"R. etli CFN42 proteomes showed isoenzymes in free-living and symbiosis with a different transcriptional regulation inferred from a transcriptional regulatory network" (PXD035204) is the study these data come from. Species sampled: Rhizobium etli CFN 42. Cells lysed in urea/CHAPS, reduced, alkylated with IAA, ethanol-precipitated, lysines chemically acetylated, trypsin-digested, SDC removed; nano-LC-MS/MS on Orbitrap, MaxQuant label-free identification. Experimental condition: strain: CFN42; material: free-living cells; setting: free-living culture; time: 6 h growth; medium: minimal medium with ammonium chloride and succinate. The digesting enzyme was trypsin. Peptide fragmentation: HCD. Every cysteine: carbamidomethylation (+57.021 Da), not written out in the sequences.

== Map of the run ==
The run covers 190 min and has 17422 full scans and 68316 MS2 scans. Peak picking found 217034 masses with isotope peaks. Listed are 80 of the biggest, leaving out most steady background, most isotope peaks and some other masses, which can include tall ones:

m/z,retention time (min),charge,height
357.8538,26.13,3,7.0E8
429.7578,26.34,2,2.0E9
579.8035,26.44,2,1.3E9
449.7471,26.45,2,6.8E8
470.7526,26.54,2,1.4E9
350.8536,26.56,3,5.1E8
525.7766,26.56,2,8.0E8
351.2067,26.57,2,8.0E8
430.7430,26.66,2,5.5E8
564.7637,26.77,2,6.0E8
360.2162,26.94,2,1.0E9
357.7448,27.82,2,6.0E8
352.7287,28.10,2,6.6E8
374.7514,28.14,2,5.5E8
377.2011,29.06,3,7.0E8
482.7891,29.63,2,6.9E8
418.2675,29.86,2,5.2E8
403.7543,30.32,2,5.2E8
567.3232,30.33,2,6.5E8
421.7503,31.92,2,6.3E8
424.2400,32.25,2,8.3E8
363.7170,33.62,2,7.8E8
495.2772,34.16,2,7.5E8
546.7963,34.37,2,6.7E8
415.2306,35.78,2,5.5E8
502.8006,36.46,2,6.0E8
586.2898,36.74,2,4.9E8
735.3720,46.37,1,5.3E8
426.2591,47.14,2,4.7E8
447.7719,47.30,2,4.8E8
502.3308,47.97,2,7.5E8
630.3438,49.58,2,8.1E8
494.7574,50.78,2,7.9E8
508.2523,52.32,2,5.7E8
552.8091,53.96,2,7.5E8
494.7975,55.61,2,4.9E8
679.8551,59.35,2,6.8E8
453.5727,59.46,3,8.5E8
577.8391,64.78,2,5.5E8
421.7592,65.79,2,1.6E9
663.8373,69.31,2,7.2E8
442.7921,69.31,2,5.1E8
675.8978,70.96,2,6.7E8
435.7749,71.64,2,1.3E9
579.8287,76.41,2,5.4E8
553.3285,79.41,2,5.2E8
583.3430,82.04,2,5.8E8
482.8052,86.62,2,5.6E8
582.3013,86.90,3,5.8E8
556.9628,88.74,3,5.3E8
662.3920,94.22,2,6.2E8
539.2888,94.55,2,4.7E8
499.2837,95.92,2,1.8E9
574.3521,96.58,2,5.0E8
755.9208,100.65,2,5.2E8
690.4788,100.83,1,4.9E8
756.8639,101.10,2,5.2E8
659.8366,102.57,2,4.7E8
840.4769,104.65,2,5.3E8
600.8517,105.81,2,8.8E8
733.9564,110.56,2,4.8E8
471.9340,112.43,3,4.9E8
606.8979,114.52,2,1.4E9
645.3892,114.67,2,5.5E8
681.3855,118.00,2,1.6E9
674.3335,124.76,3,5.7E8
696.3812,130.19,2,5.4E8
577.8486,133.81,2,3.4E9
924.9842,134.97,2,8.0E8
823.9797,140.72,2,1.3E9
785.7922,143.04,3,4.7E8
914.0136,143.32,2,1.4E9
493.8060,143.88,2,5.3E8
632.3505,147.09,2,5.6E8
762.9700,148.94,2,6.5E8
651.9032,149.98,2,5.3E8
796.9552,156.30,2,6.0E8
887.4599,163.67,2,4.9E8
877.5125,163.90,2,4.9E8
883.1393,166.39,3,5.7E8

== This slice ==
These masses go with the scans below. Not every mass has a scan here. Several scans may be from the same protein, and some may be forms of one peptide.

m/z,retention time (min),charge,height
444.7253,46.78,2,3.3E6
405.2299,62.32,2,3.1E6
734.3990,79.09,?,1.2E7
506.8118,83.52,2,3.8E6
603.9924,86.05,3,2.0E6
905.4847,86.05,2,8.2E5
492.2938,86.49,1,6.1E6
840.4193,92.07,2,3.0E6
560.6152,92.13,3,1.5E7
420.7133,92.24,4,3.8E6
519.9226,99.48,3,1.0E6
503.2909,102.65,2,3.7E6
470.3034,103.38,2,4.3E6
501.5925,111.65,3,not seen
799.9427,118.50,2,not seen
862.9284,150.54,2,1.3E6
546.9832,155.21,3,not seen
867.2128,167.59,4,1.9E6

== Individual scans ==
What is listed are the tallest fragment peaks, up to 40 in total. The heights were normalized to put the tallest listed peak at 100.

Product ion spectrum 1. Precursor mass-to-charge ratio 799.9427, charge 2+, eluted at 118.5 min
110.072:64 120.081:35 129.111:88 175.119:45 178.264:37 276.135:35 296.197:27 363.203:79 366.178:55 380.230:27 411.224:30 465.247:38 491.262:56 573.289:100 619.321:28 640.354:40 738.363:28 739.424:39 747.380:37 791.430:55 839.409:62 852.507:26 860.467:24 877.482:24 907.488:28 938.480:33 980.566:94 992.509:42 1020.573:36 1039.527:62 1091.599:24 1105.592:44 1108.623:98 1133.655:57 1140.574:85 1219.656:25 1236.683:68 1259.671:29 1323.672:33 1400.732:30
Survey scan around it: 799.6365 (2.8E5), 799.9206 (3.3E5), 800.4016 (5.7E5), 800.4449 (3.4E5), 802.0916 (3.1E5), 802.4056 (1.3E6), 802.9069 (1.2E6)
Identified fragments: y1 +R 175.119, y9 907.488, y10 +L 1020.573, y11 +I 1133.655, b3 +DIH 366.178, b4 +V 465.247, Imm-H 110.072
Peptide candidates:
- DIHVILTTGTITSAR with an M+1 precursor: 80%

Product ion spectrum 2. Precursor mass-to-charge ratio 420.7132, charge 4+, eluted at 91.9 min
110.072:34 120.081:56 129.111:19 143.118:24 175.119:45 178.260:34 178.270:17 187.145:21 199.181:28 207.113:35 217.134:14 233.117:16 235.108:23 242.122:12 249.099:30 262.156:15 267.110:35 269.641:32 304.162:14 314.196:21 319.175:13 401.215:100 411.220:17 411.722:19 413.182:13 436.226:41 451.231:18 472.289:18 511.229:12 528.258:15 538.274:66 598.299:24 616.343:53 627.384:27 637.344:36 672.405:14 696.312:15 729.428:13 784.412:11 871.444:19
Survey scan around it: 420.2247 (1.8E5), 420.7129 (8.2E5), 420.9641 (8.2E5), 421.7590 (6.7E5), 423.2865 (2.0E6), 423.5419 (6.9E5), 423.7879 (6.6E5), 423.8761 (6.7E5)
Identified fragments: y1 +R 175.119, y2 +E 304.162, y3 +P 401.215, y4 +H 538.274, y4(2+) 269.641, y5 +V 637.344, y5(2+) 319.175, y6 +F 784.412, y7 +S 871.444, y7(2+) 436.226, b2 +EH 267.110, b4 +PF 511.229, b6 +QG 696.312, b2-H2O 249.099, internal SF-CO 207.113, internal SF 235.108, Imm-H 110.072, Imm-F 120.081
Peptide candidates:
- EHPFQGLSFVHPER: 99%

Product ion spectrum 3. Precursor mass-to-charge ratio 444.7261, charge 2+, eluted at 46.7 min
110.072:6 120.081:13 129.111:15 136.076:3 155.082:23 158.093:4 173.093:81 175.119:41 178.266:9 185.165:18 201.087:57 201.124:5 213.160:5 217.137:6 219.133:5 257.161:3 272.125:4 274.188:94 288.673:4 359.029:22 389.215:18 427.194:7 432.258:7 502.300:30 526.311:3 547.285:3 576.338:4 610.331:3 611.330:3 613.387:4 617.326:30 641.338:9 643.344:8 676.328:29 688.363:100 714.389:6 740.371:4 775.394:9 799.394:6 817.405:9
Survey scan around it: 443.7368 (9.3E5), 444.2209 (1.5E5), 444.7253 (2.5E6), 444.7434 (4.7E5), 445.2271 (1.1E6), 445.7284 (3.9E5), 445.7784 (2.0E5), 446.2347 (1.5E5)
Identified fragments: y1 +R 175.119, y2 +V 274.188, y3 +D 389.215, y4 +L 502.300, y5 +D 617.326, y6 +A 688.363, y7 +E 817.405, b2 +AE 201.087, b3 +A 272.125, y1-NH3 158.093, y2-NH3 257.161, y7-H2O 799.394, a2 173.093
Peptide candidates:
- AEADLDVR: 99%

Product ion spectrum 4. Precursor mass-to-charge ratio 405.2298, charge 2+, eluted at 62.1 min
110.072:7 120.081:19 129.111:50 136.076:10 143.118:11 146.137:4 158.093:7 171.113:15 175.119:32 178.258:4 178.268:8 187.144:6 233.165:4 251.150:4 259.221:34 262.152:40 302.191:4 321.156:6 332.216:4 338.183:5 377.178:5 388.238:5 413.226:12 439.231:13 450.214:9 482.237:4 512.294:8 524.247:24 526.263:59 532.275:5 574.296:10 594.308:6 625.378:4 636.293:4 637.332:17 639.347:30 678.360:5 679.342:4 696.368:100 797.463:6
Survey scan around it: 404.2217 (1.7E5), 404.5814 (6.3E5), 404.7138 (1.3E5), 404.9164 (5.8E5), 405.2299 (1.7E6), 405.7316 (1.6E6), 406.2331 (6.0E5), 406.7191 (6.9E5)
Identified fragments: y1 +R 175.119, y2 +Y 338.183, y3 +T 439.231, y4 +S 526.263, y5 +L 639.347, y6 +G 696.368, b2 +LG 171.113, y1-NH3 158.093, y2-NH3 321.156, y6-H2O 678.360, y6-NH3 679.342, a2 143.118, Imm-Y 136.076
Peptide candidates:
- LGLSTYR: 99%

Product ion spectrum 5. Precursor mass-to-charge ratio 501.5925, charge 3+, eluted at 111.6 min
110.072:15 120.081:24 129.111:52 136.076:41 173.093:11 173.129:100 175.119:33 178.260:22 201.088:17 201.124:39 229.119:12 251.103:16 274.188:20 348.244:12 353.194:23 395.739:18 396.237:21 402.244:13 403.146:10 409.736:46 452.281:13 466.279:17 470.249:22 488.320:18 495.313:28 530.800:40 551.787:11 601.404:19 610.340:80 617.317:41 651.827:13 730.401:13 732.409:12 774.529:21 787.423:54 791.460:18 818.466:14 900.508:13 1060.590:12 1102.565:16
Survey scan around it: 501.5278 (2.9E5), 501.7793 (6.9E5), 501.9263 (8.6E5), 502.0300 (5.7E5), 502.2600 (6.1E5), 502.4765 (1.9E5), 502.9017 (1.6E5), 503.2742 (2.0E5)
Identified fragments: y1 +R 175.119, y4 +SAH 470.249, y5 +F 617.317, y6 +L 730.401, y7 +G 787.423, y8 +L 900.508, y10 +SD 1102.565, y10(2+) 551.787, y12(2+) +AE 651.827, b2 +SL 201.124, a2 173.129, internal AESD 403.146, Imm-H 110.072, Imm-F 120.081
Peptide candidates:
- SLAESDLGLFSAHR: 99%

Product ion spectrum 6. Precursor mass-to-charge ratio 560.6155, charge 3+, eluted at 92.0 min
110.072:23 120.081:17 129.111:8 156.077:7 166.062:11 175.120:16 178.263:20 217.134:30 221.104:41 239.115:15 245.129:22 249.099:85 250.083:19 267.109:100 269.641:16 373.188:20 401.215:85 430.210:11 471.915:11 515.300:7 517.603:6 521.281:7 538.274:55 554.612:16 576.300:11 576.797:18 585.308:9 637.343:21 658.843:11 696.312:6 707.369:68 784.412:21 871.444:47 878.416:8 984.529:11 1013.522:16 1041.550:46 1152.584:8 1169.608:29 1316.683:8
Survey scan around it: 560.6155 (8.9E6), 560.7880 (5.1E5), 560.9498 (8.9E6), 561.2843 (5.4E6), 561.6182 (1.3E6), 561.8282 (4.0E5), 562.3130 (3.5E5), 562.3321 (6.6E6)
The same neutral mass as scan 2, in a different charge state and at about the same time. The peaks in common include that scan's b6, y1, y3, y4, y4(2+), y5, y6 and y7.
Identified fragments: y1 +R 175.120, y3 +PE 401.215, y4 +H 538.274, y4(2+) 269.641, y5 +V 637.343, y6 +F 784.412, y7 +S 871.444, y8 +L 984.529, y9 +G 1041.550, y9(2+) 521.281, y10 +Q 1169.608, y10(2+) 585.308, y11 +F 1316.683, y11(2+) 658.843, y12(2+) +P 707.369, y12(3+) 471.915, y13(3+) +H 517.603, b2 +EH 267.109, b6 696.312, y10-NH3 1152.584, y10-H2O(2+) 576.300, y10-NH3(2+) 576.797, b2-H2O 249.099, b8-H2O 878.416, a2 239.115, precursor-H2O(3+) 554.612, internal PF-CO 217.134, internal PF 245.129, internal PFQ 373.188, internal PFQG 430.210, Imm-H 110.072, Imm-F 120.081
Peptide candidates:
- EHPFQGLSFVHPER: 99%

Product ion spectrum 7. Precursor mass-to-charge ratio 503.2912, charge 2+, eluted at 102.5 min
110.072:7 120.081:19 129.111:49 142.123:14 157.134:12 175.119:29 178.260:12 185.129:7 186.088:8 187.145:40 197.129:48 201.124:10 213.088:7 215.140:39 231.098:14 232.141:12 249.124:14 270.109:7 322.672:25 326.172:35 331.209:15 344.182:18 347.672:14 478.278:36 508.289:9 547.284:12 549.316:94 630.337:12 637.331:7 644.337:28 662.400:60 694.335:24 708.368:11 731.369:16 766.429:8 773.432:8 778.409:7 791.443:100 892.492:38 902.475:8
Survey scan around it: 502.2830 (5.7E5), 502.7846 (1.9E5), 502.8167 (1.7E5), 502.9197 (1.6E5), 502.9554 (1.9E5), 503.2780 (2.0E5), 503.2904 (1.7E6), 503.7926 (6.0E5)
Identified fragments: y1 +R 175.119, y2 +G 232.141, y3 +V 331.209, y4 +F 478.278, y5 +A 549.316, y6 +I 662.400, y7 +E 791.443, y8 +T 892.492, b2 +LT 215.140, b3 +E 344.182, y7-H2O 773.432, b2-H2O 197.129, b3-H2O 326.172, a2 187.145, internal IA-CO 157.134, internal IA 185.129, internal TE-H2O 213.088, internal TE 231.098, Imm-F 120.081
Peptide candidates:
- LTEIAFVGR: 99%

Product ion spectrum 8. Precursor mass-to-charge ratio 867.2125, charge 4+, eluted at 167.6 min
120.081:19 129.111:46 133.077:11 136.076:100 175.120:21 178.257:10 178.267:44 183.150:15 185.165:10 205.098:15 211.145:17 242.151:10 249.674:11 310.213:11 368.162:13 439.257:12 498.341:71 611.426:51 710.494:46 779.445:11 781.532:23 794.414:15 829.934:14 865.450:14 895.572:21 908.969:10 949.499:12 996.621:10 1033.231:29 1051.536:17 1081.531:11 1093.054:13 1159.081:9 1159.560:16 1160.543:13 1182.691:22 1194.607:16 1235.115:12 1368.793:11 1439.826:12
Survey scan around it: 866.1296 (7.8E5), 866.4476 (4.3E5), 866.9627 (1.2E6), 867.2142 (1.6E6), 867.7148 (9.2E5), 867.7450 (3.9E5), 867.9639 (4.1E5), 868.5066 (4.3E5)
Identified fragments: y1 +R 175.120, y4 +PLI 498.341, y4(2+) 249.674, y5 +I 611.426, y6 +V 710.494, y7 +A 781.532, y8 +N 895.572, y9 +T 996.621, y11 +GE 1182.691, y13 +SV 1368.793, y14 +A 1439.826, y29(3+) 1033.231, b2 +FG 205.098, b3 +Y 368.162, b23(2+) 1235.115, internal PL-CO 183.150, internal PL 211.145, internal PLV 310.213, Imm-F 120.081, Imm-Y 136.076
Peptide candidates:
- FGYPSANRPQGPLVWFHAASVGETNAVIPLIR with an M+1 precursor: 90%

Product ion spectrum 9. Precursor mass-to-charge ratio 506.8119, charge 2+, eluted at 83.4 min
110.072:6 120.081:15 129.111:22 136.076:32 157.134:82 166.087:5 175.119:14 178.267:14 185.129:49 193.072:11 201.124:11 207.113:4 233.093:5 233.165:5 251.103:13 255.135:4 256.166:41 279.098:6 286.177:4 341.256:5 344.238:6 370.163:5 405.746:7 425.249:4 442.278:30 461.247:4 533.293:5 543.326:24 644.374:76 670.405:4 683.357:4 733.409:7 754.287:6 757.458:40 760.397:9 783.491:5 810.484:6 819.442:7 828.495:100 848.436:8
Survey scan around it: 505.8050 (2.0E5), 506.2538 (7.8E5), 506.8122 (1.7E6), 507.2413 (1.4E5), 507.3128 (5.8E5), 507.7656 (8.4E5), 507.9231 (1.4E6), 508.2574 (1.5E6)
Identified fragments: y1 +R 175.119, y4 +PVA 442.278, y5 +T 543.326, y6 +T 644.374, y7 +L 757.458, y8 +A 828.495, b2 +AI 185.129, b3 +A 256.166, y4-NH3 425.249, y8-H2O 810.484, y8-H2O(2+) 405.746, a2 157.134, internal ALT 286.177
Peptide candidates:
- AIALTTPVAR: 99%

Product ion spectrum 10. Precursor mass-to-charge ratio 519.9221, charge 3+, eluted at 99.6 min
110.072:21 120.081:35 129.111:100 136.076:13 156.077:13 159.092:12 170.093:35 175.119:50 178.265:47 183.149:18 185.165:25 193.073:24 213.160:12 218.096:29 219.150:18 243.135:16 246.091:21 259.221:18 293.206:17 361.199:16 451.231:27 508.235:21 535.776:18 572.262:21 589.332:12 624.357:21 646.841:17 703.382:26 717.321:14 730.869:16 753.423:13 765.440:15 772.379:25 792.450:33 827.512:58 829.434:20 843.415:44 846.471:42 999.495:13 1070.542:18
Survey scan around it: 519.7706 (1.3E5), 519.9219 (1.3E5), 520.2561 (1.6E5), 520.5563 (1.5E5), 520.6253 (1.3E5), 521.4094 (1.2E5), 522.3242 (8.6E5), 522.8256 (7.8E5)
Identified fragments: y1 +R 175.119, y4 +HEM 572.262, y6 +TV 772.379, y7 +A 843.415, y10 +AGV 1070.542, y10(2+) 535.776, b2 +NM 246.091, a2 218.096, Imm-H 110.072
Peptide candidates:
- NMIEAGVATVHEMR: 99%

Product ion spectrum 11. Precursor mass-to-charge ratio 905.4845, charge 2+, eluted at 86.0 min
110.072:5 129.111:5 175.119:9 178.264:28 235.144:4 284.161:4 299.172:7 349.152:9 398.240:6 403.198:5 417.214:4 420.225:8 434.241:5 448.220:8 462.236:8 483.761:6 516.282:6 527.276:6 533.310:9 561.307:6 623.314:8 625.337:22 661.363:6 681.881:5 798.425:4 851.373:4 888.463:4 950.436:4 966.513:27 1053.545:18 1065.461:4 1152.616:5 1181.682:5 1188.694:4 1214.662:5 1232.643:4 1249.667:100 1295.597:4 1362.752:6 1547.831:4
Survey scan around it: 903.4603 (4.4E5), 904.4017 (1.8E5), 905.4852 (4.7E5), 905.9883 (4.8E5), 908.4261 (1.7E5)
Identified fragments: y1 +R 175.119, y6 661.363, y7 +H 798.425, y9 +PA 966.513, y9(2+) 483.761, y10 +S 1053.545, y10(2+) 527.276, y11 +V 1152.616, y12 +P 1249.667, y12(2+) 625.337, y13 +L 1362.752, y13(2+) 681.881, y16 +GGA 1547.831, b5 448.220, b6 +L 561.307, y12-NH3 1232.643, a2 235.144, a5 420.225, a6 533.310, internal PVS 284.161, internal GGAL 299.172, internal YGGA 349.152, Imm-H 110.072
Peptide candidates:
- VYGGALPVSPAHGSLTQR: 99%

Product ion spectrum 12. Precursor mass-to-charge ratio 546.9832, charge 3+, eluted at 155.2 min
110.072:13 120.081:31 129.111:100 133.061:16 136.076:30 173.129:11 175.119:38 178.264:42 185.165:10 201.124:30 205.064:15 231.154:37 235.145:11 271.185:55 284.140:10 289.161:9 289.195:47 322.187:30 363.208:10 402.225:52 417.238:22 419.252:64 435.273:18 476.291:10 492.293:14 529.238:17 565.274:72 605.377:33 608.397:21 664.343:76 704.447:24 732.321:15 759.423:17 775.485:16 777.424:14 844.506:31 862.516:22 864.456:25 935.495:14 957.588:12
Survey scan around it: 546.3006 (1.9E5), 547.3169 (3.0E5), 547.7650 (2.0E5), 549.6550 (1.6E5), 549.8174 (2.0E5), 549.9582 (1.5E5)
Identified fragments: y1 +R 175.119, y2 +F 322.187, y4 +NE 565.274, y5 +V 664.343, y6 +L 777.424, y7 +S 864.456, y8 +A 935.495, b4 435.273, b5 +G 492.293, b6 +I 605.377, b7 +V 704.447, b8 +A 775.485, b9 +S 862.516, y6-H2O 759.423, b9-H2O 844.506, b10-H2O 957.588, internal SL-CO 173.129, internal SL 201.124, Imm-H 110.072, Imm-F 120.081
Peptide candidates:
- LLHAGIVASLVNEFR: 99%

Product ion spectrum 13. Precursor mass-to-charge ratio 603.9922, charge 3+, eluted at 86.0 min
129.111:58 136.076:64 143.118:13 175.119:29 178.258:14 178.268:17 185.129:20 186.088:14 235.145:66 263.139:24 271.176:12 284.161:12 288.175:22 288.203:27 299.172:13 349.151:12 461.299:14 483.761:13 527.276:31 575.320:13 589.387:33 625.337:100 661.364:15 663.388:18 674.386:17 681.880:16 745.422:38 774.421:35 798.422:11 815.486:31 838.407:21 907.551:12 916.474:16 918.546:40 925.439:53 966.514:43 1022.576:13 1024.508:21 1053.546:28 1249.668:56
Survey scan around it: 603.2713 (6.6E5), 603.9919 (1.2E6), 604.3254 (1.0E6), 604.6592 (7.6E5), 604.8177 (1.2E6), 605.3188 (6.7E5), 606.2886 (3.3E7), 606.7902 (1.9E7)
Same neutral mass as scan 11, at another charge and at about the same time. The peaks in common include that scan's y7, y9, y9(2+), y10, y10(2+), y12, y12(2+) and y13(2+).
Identified fragments: y1 +R 175.119, y6 661.364, y7 +H 798.422, y9 +PA 966.514, y9(2+) 483.761, y10 +S 1053.546, y10(2+) 527.276, y12 +PV 1249.668, y12(2+) 625.337, y13(2+) +L 681.880, y16(2+) +GGA 774.421, b2 +VY 263.139, a2 235.145, internal AL 185.129, internal GGA 186.088, internal PVS 284.161, internal GGAL 299.172, internal YGGA 349.151, Imm-Y 136.076
Peptide candidates:
- VYGGALPVSPAHGSLTQR: 90%

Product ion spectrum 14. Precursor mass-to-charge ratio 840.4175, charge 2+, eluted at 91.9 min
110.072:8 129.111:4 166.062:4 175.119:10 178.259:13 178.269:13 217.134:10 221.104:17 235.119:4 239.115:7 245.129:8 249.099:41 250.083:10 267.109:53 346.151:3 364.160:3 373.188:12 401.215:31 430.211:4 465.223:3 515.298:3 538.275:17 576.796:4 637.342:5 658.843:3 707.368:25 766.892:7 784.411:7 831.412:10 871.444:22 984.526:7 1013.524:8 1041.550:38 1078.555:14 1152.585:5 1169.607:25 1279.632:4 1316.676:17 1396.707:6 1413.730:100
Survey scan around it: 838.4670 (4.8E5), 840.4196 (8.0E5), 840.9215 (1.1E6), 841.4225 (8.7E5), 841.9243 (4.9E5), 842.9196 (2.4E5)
The same neutral mass as scan 2, at another charge and at about the same time. The peaks in common include that scan's b2, y1, y3, y4, y5, y6 and y7.
Identified fragments: y1 +R 175.119, y3 +PE 401.215, y4 +H 538.275, y5 +V 637.342, y6 +F 784.411, y7 +S 871.444, y8 +L 984.526, y9 +G 1041.550, y10 +Q 1169.607, y11 +F 1316.676, y11(2+) 658.843, y12 +P 1413.730, y12(2+) 707.368, b2 +EH 267.109, b3 +P 364.160, b11 1279.632, y10-NH3 1152.585, y10-NH3(2+) 576.796, y12-NH3 1396.707, y13-H2O(2+) 766.892, b2-H2O 249.099, b3-H2O 346.151, a2 239.115, precursor-H2O(2+) 831.412, internal PF-CO 217.134, internal HP 235.119, internal PF 245.129, internal PFQ 373.188, internal PFQG 430.211, Imm-H 110.072
Peptide candidates:
- EHPFQGLSFVHPER: 99%

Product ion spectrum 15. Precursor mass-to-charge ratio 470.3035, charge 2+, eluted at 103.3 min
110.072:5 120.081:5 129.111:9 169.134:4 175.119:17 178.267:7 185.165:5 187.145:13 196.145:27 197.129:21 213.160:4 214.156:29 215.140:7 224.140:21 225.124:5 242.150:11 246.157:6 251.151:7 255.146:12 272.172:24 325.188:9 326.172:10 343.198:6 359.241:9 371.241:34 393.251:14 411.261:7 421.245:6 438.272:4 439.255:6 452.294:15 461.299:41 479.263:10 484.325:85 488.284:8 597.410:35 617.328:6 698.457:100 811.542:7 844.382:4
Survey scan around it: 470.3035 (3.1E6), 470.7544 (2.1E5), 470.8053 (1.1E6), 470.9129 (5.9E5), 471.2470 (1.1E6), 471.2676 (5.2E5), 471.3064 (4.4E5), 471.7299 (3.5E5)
Identified fragments: y1 +R 175.119, y2 +P 272.172, y3 +V 371.241, y4 +I 484.325, y5 +I 597.410, y6 +T 698.457, y7 +L 811.542, b2 +QL 242.150, b3 +T 343.198, y2-NH3 255.146, b2-H2O 224.140, b2-NH3 225.124, b3-H2O 325.188, b3-NH3 326.172, b4-H2O 438.272, b4-NH3 439.255, a2 214.156, precursor-H2O(2+) 461.299, internal VP-CO 169.134, internal IV-CO 185.165, internal LT-CO 187.145, internal VP 197.129, internal IV 213.160, internal LT 215.140
Peptide candidates:
- QLTIIVPR: 99%
Probably mixed in: LHLDISDEELAR (3+, m/z 470.91): y2 246.157, b2 251.151, y3 359.241, b4 479.263, y4 488.284, y5 617.328

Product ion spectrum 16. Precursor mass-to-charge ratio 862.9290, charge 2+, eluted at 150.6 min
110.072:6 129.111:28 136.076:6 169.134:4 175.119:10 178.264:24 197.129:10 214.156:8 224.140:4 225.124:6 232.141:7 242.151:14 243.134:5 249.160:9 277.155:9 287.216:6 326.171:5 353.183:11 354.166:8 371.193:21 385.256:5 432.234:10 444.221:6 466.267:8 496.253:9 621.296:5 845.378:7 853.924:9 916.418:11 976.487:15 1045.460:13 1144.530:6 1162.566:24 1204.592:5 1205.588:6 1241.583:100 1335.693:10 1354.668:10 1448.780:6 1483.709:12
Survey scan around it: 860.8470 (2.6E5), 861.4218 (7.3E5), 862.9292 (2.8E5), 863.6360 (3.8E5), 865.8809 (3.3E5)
Identified fragments: y1 +R 175.119, y4 +YAS 496.253, y7 +AYD 845.378, y8 +A 916.418, y9 +E 1045.460, y10 +V 1144.530, y11 +P 1241.583, y11(2+) 621.296, y12 +L 1354.668, y13 +E 1483.709, b2 +QL 242.151, b3 +E 371.193, b2-H2O 224.140, b2-NH3 225.124, b3-H2O 353.183, b3-NH3 354.166, b4-H2O 466.267, a2 214.156, precursor-H2O(2+) 853.924, internal PV-CO 169.134, internal PV 197.129, internal LE 243.134, internal PVE 326.171, Imm-Y 136.076
Peptide candidates:
- QLELPVEAAYDYASR: 99%

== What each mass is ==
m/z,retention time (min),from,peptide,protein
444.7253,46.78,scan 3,AEADLDVR,"Enoyl-CoA hydratase domain-containing protein 3, mitochondrial (Q2K9W1)"
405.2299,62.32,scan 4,LGLSTYR,kdtA
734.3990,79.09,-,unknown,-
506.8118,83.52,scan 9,AIALTTPVAR,Uncharacterized protein (Q2JZI4)
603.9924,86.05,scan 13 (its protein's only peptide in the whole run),VYGGALPVSPAHGSLTQR,"Probable transcriptional regulator protein, DeoR family (Q2K335) (rests on one peptide)"
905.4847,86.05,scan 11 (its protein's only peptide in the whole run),VYGGALPVSPAHGSLTQR,"Probable transcriptional regulator protein, DeoR family (Q2K335) (rests on one peptide)"
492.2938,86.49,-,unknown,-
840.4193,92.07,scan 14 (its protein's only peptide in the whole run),EHPFQGLSFVHPER,gfa (rests on one peptide)
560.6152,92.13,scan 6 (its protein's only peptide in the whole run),EHPFQGLSFVHPER,gfa (rests on one peptide)
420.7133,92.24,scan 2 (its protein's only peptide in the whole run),EHPFQGLSFVHPER,gfa (rests on one peptide)
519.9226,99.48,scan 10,NMIEAGVATVHEMR,kdtA
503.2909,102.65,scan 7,LTEIAFVGR,kdtA
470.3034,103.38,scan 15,QLTIIVPR,kdtA
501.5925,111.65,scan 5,SLAESDLGLFSAHR,Uncharacterized protein (Q2JZI4)
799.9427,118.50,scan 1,DIHVILTTGTITSAR with an M+1 precursor (uncertain),"kdtA, if the peptide is right"
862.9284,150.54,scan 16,QLELPVEAAYDYASR,"Enoyl-CoA hydratase domain-containing protein 3, mitochondrial (Q2K9W1)"
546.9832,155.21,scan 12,LLHAGIVASLVNEFR,Uncharacterized protein (Q2JZI4)
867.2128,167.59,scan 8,FGYPSANRPQGPLVWFHAASVGETNAVIPLIR with an M+1 precursor,kdtA

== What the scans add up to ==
- Scans 3 and 16: 2 peptides of Enoyl-CoA hydratase domain-containing protein 3, mitochondrial (RHE_CH01573, Q2K9W1). These scans cover residues 54-61 and 232-246 of its 275 residues.
- Scans 4, 7, 8, 10 and 15: 5 peptides of 3-deoxy-D-manno-octulosonic acid transferase (kdtA, Q2KBY1). These scans cover residues 8-14, 46-77, 264-271, 320-328 and 395-408 of its 439 residues. Scan 1 may belong here too.
- Scans 5, 9 and 12: 3 peptides of Uncharacterized protein (RHE_PF00109, Q2JZI4). These scans cover residues 12-25, 34-43 and 129-143 of its 193 residues.